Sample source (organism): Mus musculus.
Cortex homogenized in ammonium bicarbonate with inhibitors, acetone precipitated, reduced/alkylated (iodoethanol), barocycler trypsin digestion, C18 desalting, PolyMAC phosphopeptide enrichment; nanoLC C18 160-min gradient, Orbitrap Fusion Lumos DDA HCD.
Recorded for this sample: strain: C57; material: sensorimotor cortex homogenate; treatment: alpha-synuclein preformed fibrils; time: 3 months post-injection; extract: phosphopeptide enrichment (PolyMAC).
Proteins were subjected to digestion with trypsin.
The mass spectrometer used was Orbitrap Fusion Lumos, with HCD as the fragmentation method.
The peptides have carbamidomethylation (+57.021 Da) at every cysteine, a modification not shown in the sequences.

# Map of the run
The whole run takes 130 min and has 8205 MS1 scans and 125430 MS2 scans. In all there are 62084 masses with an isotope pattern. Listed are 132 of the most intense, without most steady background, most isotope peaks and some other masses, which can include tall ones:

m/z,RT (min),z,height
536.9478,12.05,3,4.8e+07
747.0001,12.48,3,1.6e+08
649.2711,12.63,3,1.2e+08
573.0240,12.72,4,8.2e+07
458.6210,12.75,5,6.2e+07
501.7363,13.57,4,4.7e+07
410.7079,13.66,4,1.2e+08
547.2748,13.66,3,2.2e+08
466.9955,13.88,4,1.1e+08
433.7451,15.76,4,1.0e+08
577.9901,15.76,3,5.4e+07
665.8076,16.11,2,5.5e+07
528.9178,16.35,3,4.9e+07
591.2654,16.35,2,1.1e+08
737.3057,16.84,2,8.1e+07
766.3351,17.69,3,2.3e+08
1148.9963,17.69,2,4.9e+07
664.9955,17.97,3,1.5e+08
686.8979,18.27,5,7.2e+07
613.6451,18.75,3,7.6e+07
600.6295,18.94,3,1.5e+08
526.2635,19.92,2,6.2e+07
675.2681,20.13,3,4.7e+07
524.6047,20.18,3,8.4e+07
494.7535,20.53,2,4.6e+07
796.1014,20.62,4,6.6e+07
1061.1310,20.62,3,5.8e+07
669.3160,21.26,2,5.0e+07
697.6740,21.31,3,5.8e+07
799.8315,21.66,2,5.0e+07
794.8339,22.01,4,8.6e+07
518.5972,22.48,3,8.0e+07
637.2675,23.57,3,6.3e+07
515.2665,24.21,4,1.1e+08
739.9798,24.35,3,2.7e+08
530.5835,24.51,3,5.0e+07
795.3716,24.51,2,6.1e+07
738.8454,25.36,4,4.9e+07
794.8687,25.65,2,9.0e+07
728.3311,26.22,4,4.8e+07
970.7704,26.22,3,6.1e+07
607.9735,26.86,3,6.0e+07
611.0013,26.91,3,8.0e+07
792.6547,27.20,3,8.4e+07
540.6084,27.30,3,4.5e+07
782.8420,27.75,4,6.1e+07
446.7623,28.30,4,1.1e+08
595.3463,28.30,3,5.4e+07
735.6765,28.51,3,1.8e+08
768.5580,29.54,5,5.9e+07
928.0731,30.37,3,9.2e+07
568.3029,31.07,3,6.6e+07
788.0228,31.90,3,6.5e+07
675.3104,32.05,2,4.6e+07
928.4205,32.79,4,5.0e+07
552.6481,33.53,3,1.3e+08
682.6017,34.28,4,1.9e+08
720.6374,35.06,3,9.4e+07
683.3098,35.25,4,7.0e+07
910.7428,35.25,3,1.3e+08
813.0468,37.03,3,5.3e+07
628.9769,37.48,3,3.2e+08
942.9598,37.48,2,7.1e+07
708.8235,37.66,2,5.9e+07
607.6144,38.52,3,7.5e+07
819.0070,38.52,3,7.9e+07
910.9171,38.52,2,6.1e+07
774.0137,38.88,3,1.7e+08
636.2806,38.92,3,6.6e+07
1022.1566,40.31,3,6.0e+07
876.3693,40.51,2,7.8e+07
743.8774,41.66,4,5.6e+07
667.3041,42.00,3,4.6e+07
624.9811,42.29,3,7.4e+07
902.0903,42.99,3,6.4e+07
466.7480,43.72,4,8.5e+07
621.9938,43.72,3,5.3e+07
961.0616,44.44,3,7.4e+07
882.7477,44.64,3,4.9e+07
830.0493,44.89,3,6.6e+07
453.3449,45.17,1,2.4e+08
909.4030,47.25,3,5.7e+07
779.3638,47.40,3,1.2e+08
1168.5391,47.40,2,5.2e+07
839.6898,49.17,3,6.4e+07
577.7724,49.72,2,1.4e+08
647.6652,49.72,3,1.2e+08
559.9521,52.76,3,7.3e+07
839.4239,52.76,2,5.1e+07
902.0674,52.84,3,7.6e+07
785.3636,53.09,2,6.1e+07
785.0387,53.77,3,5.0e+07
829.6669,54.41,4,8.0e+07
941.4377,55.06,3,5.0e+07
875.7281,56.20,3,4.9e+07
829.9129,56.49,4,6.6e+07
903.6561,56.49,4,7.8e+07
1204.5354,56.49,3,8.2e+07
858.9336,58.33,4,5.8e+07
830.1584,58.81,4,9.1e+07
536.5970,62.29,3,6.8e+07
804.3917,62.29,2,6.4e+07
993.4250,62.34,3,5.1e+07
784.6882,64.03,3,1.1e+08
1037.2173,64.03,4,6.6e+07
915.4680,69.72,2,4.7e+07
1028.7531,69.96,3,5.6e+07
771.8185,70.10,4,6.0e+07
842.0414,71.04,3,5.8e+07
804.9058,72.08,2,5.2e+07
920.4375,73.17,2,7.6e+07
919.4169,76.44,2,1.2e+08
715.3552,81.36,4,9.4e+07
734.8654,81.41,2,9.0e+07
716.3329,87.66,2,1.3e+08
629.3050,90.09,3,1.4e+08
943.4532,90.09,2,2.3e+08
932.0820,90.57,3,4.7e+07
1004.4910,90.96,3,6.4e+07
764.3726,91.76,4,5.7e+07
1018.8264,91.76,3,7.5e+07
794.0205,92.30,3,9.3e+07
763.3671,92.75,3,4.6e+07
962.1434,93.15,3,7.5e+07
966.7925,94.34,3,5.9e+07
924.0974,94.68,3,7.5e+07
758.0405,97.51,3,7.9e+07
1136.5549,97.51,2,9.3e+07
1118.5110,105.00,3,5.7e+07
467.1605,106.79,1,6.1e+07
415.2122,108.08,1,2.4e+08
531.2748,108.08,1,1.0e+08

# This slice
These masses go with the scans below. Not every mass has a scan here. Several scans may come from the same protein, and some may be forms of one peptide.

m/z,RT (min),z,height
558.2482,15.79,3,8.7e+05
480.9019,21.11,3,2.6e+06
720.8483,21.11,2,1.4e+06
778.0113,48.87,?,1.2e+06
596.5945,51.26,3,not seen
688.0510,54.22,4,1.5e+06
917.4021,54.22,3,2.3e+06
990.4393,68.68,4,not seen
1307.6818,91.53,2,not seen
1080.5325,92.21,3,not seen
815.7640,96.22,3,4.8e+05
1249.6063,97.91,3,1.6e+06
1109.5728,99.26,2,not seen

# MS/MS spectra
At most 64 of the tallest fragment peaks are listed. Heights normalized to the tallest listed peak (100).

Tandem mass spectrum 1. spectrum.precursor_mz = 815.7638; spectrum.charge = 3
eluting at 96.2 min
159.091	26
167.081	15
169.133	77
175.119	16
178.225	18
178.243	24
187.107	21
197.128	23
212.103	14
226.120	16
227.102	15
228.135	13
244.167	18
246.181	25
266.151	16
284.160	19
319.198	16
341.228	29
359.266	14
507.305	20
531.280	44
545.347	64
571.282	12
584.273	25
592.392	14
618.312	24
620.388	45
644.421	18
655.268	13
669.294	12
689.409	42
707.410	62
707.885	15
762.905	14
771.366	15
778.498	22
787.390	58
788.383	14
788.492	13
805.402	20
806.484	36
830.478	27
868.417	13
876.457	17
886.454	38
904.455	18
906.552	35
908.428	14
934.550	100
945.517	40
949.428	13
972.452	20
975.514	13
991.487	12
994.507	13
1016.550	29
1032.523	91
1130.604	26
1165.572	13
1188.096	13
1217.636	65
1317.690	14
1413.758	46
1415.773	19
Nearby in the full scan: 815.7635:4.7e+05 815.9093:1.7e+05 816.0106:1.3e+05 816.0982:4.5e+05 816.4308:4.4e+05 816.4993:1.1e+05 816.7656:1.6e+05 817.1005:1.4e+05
Peak annotations: {"y2 +VK": 246.181, "y3 +L": 359.266, "y4 +W": 545.347, "y5 +V": 644.421, "y6 +W": 830.478, "y7 +D": 945.517, "y8 +A": 1016.550, "y9 +N": 1130.604, "y10 +S": 1217.636, "y12 +PV": 1413.758, "b3 +ARL": 341.228, "b7": 805.402, "b8 +V": 904.455, "b9 +Q": 1032.523, "y13-NH3 2+": 762.905, "b5-H3PO4": 507.305, "b6-H3PO4": 620.388, "b7-H3PO4": 707.410, "b7-H2O": 787.390, "b7-NH3": 788.383, "b8-H3PO4": 806.484, "b8-H2O": 886.454, "b9-H3PO4": 934.550, "internal PV-CO": 169.133, "internal SV": 187.107, "internal PV": 197.128, "internal QP": 226.120, "internal VQ": 228.135, "internal PVS-H2O": 266.151, "internal PVS": 284.160, "imm. W": 159.091}
Best hit: ARLPS[Phospho]LSVQPVSNADWVWLVK
P(correct): 0.99
Competing matches: none in contention

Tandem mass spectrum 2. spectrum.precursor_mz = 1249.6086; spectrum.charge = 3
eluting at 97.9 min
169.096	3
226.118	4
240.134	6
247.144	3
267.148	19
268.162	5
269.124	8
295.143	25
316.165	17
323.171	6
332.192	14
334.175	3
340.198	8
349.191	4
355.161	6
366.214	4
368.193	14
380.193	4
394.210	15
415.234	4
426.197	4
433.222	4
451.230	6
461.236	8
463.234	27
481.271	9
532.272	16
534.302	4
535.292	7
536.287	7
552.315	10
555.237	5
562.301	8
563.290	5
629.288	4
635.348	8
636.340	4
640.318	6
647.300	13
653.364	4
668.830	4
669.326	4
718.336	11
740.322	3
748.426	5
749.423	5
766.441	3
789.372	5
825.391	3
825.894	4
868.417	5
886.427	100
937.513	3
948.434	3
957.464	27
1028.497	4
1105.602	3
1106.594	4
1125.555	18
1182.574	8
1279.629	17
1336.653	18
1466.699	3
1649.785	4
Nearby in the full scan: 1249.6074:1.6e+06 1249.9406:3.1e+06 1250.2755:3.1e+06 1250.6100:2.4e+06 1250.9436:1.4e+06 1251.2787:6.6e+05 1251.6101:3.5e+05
Peak annotations: {"y3 +GQK": 332.192, "y4 +E": 461.236, "y5 +A": 532.272, "y6 +D": 647.300, "y7 +A": 718.336, "y8 +A": 789.372, "y9 +P": 886.427, "y10 +A": 957.464, "y11 +A": 1028.497, "y12 +P": 1125.555, "y13 +G": 1182.574, "y14 +P": 1279.629, "y14 2+": 640.318, "y15 +G": 1336.653, "y15 2+": 668.830, "y18 +PSE": 1649.785, "y18 2+": 825.391, "b2 +FF": 295.143, "b3 +V": 394.210, "y6-H2O": 629.288, "y9-H2O": 868.417, "b4-H2O": 463.234, "b5-H2O": 562.301, "a2": 267.148, "a3": 366.214, "internal PA": 169.096, "internal GPA": 226.118, "internal PAA": 240.134, "internal FV": 247.144, "internal PGN": 269.124, "internal FVS-H2O": 316.165, "internal PGPA": 323.171, "internal FVS": 334.175, "internal PAAD": 355.161, "internal VPGN": 368.193, "internal PAADA": 426.197, "internal PGNVLA": 552.315, "internal PAADAE": 555.237, "y15 2+ iso1": 669.326, "y18 2+ iso1": 825.894}
Best hit: FFVSVPGNVLATLNGSVLDS[Phospho]PSEGPGPAAPAADAEGQK
P(correct): 0.50
Competing matches: FFVSVPGNVLATLNGS[Phospho]VLDSPSEGPGPAAPAADAEGQK (0.15); FFVSVPGNVLAT[Phospho]LNGSVLDSPSEGPGPAAPAADAEGQK (0.10); FFVS[Phospho]VPGNVLATLNGSVLDSPSEGPGPAAPAADAEGQK (0.10)
The doubt is over which residue is modified.

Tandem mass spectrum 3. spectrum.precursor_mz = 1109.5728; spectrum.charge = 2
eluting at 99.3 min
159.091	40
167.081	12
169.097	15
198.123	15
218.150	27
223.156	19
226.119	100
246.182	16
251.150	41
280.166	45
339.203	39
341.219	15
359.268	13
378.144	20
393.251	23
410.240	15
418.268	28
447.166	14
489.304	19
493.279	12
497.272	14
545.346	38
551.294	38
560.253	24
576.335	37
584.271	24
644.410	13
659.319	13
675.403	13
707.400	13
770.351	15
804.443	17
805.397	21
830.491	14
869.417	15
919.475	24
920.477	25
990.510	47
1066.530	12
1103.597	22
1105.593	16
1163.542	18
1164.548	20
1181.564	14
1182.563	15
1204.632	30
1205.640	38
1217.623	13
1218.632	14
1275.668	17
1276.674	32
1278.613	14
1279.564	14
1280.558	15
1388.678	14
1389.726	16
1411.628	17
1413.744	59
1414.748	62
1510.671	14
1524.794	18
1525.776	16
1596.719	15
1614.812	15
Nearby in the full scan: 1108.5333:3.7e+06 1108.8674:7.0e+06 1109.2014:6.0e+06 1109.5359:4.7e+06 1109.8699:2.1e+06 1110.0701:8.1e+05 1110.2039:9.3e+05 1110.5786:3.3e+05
Relative to scan 1, this peptide measures about 227.14 Da lighter. Recurring here: scan 1's y2, y3, y4, y5, y6, y10 and y12. Moved by the same mass: that scan's b9 to 805.397 (b7 here).
Peak annotations: {"y2 +VK": 246.182, "y3 +L": 359.268, "y4 +W": 545.346, "y5 +V": 644.410, "y6 +W": 830.491, "y10": 1217.623, "y12 +PV": 1413.744, "b3 +LPS[Phospho]": 378.144, "b7": 805.397, "y13-NH3": 1524.794, "b3-H3PO4": 280.166, "b4-H3PO4": 393.251, "b5-H2O": 560.253, "b6-H2O": 659.319, "b7-H3PO4": 707.400, "internal PVSNAD": 584.271, "imm. W": 159.091, "y10 iso1": 1218.632, "y12 iso1": 1414.748}
Best hit: LPS[Phospho]LSVQPVSNADWVWLVK
P(correct): 0.98
Competing matches: none in contention

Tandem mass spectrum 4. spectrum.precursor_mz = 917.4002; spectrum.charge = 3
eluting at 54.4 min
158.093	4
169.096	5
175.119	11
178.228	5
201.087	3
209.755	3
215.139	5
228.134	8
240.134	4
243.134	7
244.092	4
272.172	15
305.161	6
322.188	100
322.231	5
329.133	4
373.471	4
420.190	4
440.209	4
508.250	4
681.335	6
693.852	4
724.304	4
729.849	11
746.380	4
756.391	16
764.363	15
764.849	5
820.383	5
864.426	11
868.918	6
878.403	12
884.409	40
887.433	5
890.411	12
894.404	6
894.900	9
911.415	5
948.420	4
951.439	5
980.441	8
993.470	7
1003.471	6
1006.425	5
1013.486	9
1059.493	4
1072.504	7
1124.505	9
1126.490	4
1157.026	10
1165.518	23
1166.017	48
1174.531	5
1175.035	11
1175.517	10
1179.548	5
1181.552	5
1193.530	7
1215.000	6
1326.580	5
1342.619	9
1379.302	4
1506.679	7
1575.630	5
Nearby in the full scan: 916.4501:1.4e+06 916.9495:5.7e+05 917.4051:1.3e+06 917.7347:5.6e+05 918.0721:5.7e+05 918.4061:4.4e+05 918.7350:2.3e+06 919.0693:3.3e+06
Peak annotations: {"y1 +R": 175.119, "y2 +F": 322.188, "y4 +AD": 508.250, "y7 +INE": 864.426, "y8 +E": 993.470, "y9 +M": 1124.505, "b2 +LE": 243.134, "b6": 756.391, "b9 +GAE": 1013.486, "b13 2+": 729.849, "y1-NH3": 158.093, "y2-NH3": 305.161, "y3-NH3": 420.190, "y10-H3PO4": 1193.530, "y17-H3PO4 2+": 948.420, "b14-H3PO4 2+": 764.363, "b16-H3PO4 2+": 894.404, "b21-H3PO4 2+": 1165.518, "a2": 215.139, "precursor-H3PO4 3+": 884.409, "internal AE": 201.087, "internal IN": 228.134, "internal NE": 244.092, "b16-H3PO4 2+ iso1": 894.900, "b21-H3PO4 2+ iso1": 1166.017}
Best hit: LEELRDGAESSRDS[Phospho]MEINEADFR with an M+1 precursor
P(correct): 0.85
Competing matches: none of these (0.15)

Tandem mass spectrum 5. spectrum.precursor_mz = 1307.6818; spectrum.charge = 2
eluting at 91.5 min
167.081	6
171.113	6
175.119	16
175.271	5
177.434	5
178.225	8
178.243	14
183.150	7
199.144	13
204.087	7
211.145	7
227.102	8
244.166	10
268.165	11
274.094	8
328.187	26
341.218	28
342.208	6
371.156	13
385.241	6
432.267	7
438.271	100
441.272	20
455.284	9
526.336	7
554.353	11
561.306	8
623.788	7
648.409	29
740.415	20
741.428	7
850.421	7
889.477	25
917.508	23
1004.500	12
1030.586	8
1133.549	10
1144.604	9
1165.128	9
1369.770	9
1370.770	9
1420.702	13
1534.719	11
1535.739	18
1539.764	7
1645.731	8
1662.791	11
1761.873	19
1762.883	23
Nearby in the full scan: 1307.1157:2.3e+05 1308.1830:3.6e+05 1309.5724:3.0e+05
Peak annotations: {"y1 +R": 175.119, "y4 +EKE": 561.306, "y7 +SQI": 889.477, "y8 +D": 1004.500, "y9 +E": 1133.549, "y12 +SSL": 1420.702, "y13 +N": 1534.719, "y14 +Q": 1662.791, "y15 +V": 1761.873, "b2 +VV": 199.144, "b3 +E": 328.187, "b4 +L": 441.272, "b5 +L": 554.353, "b7 +AD": 740.415, "internal IVQ": 341.218, "internal VELL": 455.284, "y15 iso1": 1762.883}
Best hit: VVELLADIVQNSSLEDSQIEKER
P(correct): 0.99
Competing matches: none in contention

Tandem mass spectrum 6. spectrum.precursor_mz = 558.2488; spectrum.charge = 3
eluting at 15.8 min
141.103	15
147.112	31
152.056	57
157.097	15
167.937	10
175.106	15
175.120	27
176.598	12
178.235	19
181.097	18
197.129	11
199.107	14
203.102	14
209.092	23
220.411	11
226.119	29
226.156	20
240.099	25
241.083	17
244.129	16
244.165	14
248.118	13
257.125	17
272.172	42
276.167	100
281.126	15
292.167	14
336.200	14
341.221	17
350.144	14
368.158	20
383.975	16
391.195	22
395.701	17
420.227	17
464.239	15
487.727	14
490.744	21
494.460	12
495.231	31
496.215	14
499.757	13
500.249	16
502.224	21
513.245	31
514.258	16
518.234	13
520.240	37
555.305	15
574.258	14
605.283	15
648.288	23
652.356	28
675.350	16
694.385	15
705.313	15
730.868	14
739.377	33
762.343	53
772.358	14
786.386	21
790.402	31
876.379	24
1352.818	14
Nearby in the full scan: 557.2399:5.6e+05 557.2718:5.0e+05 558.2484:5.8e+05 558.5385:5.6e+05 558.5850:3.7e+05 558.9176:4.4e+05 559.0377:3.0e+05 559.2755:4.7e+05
Peak annotations: {"y1 +R": 175.120, "y2 +T": 276.167, "y3 +D": 391.195, "y4 +E": 520.240, "y5 +Q": 648.288, "y6 +G": 705.313, "y7 +G": 762.343, "y8 +N": 876.379, "b2 +YK": 292.167, "b3 +Q": 420.227, "y4-H2O": 502.224, "b9-H3PO4 2+": 464.239}
Best hit: YKQLS[Phospho]PNGGQEDTR
P(correct): 0.99
Competing matches: none in contention

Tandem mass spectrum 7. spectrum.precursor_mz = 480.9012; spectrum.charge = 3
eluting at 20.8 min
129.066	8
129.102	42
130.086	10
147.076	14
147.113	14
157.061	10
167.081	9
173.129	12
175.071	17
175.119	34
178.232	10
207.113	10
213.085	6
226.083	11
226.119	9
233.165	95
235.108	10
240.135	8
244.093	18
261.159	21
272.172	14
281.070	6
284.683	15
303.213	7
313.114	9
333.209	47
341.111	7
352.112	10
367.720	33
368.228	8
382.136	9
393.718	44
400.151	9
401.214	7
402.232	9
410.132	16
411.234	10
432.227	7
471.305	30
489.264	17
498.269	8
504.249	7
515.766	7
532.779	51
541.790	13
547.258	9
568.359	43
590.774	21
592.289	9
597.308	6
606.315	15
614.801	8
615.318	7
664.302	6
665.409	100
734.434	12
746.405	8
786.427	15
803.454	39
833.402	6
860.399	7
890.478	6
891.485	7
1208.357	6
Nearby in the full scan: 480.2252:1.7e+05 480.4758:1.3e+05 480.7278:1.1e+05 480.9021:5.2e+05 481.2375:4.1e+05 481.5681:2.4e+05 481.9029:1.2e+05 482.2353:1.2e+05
Peak annotations: {"y1 +R": 175.119, "y2 +K": 303.213, "y4 +PA": 471.305, "y5 +P": 568.359, "y5 2+": 284.683, "y6 +P": 665.409, "y6 2+": 333.209, "y10 2+": 547.258, "y11 2+ +S": 590.774, "y12 2+ +F": 664.302, "b2 +LF": 261.159, "y7-H3PO4": 734.434, "y7-H3PO4 2+": 367.720, "y8-H3PO4 2+": 411.234, "y10-H3PO4 2+": 498.269, "y11-H3PO4 2+": 541.790, "y12-H3PO4 2+": 615.318, "b5-H2O": 504.249, "a2": 233.165, "internal SS-CO": 147.076, "internal SS-H2O": 157.061, "internal SS": 175.071, "internal FS-CO": 207.113, "internal FS": 235.108}
Best hit: LFSSSSS[Phospho]PPPAKR
P(correct): 0.98
Competing matches: none in contention

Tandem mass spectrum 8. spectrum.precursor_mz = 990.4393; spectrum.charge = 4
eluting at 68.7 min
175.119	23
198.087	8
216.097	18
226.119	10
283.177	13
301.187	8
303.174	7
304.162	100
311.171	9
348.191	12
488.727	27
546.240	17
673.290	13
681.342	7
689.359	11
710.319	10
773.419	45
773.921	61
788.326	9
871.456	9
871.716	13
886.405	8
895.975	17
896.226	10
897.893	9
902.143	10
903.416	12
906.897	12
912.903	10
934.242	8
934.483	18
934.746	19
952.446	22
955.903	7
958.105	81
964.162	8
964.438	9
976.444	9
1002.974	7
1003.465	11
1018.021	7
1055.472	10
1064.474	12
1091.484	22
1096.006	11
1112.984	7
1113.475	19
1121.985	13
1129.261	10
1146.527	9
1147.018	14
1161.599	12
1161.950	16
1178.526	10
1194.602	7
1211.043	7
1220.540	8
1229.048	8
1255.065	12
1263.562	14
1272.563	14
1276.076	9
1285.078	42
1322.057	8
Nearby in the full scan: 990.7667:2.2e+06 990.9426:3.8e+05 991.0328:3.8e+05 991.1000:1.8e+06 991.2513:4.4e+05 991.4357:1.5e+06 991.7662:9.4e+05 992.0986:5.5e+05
Peak annotations: {"y1 +R": 175.119, "y2 +Q": 303.174, "y6": 689.359, "y16 2+": 903.416, "y18 2+ +AQ": 1002.974, "y20 2+ +GE": 1096.006, "y21 2+ +T": 1146.527, "y22 2+ +E": 1211.043, "y30 3+": 1091.484, "b3 +ALY": 348.191}
Best hit: ALYLEPSDGVS[Phospho]PTQETGEAQSQDDERSALDVASEQR
P(correct): 0.65
Competing matches: ALYLEPS[Phospho]DGVSPTQETGEAQSQDDERSALDVASEQR (0.20); none of these (0.15)
The doubt is over which residue is modified.

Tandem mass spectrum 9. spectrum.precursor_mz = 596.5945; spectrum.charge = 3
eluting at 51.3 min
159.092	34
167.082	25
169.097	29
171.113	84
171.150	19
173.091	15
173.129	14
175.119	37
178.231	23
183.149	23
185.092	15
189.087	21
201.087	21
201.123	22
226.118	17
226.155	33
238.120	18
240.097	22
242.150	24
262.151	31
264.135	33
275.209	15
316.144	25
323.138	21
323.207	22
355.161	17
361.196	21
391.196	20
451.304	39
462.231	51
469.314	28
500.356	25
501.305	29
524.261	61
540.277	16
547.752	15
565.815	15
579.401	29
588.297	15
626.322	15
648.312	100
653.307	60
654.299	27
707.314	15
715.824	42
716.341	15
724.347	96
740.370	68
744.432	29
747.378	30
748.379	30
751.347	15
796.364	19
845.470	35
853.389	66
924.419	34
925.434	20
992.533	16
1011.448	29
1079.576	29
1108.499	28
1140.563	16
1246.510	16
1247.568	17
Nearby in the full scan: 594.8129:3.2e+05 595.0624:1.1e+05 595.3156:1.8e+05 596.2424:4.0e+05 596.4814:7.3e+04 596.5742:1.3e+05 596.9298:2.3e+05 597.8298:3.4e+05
Peak annotations: {"y1 +R": 175.119, "y2 +W": 361.196, "y3 +Y": 524.261, "y4 +E": 653.307, "y5 +A": 724.347, "y6 +E": 853.389, "y7 +A": 924.419, "y8 +S": 1011.448, "y9 +P": 1108.499, "b2 +VA": 171.113, "b3 +A": 242.150, "y5-NH3": 707.314, "b13-H2O": 1246.510, "imm. W": 159.092}
Best hit: VAAPSSS[Phospho]PSAEAEYWR
P(correct): 0.60
Competing matches: VAAPS[Phospho]SSPSAEAEYWR (0.20); VAAPSS[Phospho]SPSAEAEYWR (0.15)
The doubt is over which residue is modified.

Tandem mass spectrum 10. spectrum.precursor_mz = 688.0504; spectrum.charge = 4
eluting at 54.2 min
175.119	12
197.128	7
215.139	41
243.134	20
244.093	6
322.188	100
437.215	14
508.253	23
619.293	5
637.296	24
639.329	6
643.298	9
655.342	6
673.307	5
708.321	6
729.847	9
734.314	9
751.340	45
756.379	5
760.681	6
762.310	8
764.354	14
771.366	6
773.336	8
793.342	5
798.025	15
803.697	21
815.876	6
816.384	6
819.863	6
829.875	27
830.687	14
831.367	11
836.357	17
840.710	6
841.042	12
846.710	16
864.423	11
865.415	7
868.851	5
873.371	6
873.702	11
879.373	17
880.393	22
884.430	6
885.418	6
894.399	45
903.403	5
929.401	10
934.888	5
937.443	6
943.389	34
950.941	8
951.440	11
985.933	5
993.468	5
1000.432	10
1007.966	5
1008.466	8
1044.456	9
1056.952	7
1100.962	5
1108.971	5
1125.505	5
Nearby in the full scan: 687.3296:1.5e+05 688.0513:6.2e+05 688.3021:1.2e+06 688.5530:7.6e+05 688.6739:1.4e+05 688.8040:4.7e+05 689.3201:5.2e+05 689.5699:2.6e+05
Peak annotations: {"y1 +R": 175.119, "y2 +F": 322.188, "y3 +D": 437.215, "y4 +A": 508.253, "y5 +E": 637.296, "y6 +N": 751.340, "y7 +I": 864.423, "y8 +E": 993.468, "y14 2+": 868.851, "y20 3+": 793.342, "y21 3+ +E": 836.357, "y22 3+ +E": 879.373, "b2 +LE": 243.134, "b13 2+": 729.847, "b16 2+ +S[Phospho]ME": 943.389, "b18 2+ +IN": 1056.952, "y5-H2O": 619.293, "y6-NH3": 734.314, "y14-H3PO4 2+": 819.863, "b14-H3PO4 2+": 764.354, "b15-H3PO4 2+": 829.875, "b16-H3PO4 2+": 894.399, "b17-H3PO4 2+": 950.941, "b18-H3PO4 2+": 1007.966, "a2": 215.139, "internal NE": 244.093, "b17-H3PO4 2+ iso1": 951.440, "b18-H3PO4 2+ iso1": 1008.466}
Best hit: LEELRDGAESSRDS[Phospho]MEINEADFR
P(correct): 0.70
Competing matches: LEELRDGAES[Phospho]SRDSMEINEADFR (0.15); LEELRDGAESS[Phospho]RDSMEINEADFR (0.15)
The doubt is over which residue is modified.

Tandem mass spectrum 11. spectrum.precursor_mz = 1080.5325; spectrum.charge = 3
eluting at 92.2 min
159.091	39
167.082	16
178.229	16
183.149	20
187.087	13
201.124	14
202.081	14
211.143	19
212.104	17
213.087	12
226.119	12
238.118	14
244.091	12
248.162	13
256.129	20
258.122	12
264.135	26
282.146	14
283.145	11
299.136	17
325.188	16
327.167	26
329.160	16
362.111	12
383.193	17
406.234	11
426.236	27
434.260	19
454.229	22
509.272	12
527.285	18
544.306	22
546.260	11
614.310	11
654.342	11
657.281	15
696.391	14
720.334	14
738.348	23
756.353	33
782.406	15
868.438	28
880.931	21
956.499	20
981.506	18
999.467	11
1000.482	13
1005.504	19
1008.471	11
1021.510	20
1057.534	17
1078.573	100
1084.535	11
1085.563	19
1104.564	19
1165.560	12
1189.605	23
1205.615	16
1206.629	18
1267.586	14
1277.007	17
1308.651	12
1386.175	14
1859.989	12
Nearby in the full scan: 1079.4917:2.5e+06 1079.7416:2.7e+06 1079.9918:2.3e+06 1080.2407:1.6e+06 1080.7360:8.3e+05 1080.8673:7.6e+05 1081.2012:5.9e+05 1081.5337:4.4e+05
Peak annotations: {"y2 +TK": 248.162, "y4 +SV": 434.260, "y6 +YV": 696.391, "y8 +GD": 868.438, "y10 +PL": 1078.573, "y11 +Q": 1206.629, "b2 +SN": 202.081, "y11-NH3": 1189.605, "b7-H3PO4": 657.281, "b8-H3PO4": 756.353, "internal PSA-H2O": 238.118, "internal PSA": 256.129, "internal PLN": 325.188, "internal PSAA": 327.167, "internal PLGD": 383.193, "internal TPLN": 426.236, "internal PLNE": 454.229, "internal PLNESL": 654.342}
Best hit: SNT[Phospho]PTSSVPSAAVTPLNESLQPLGDYVSVTK
P(correct): 0.30
Competing matches: SNTPTSS[Phospho]VPSAAVTPLNESLQPLGDYVSVTK (0.15); SNTPTSSVPSAAVT[Phospho]PLNESLQPLGDYVSVTK (0.10); SNTPTS[Phospho]SVPSAAVTPLNESLQPLGDYVSVTK (0.10); none of these (0.35)
The doubt is over which residue is modified.

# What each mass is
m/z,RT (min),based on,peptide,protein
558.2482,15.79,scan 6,YKQLS[Phospho]PNGGQEDTR,Mapk8ip3
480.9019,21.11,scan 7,LFSSSSS[Phospho]PPPAKR,Mapk8ip3
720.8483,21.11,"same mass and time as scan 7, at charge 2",LFSSSSS[Phospho]PPPAKR,Mapk8ip3
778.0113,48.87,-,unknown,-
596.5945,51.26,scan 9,VAAPSSS[Phospho]PSAEAEYWR (site uncertain),Arfgef3
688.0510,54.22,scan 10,LEELRDGAESSRDS[Phospho]MEINEADFR (site uncertain),Arfgef3
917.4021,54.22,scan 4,LEELRDGAESSRDS[Phospho]MEINEADFR with an M+1 precursor,Arfgef3
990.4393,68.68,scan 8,ALYLEPSDGVS[Phospho]PTQETGEAQSQDDERSALDVASEQR (uncertain),"Sbf1, if the peptide is right"
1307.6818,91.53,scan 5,VVELLADIVQNSSLEDSQIEKER,Uqcrc1
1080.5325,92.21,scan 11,SNT[Phospho]PTSSVPSAAVTPLNESLQPLGDYVSVTK (only a guess),"Mapk8ip3, if the peptide is right"
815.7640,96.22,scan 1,ARLPS[Phospho]LSVQPVSNADWVWLVK,Arfgef3
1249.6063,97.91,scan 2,FFVSVPGNVLATLNGSVLDS[Phospho]PSEGPGPAAPAADAEGQK (site uncertain),Mapk8ip3
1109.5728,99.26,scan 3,LPS[Phospho]LSVQPVSNADWVWLVK,Arfgef3

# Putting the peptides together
- Scans 1, 3, 4, 9 and 10: 4 peptides of Brefeldin A-inhibited guanine nucleotide-exchange protein 3 (Arfgef3, Q3UGY8). These scans cover residues 458-480, 1640-1655 and 1877-1897 of its 2170 residues.
- Scans 2, 6 and 7: 3 peptides of C-Jun-amino-terminal kinase-interacting protein 3 (Mapk8ip3, Q9ESN9). These scans cover residues 580-592, 673-686 and 1242-1279 of its 1337 residues. Scan 11 may belong here too.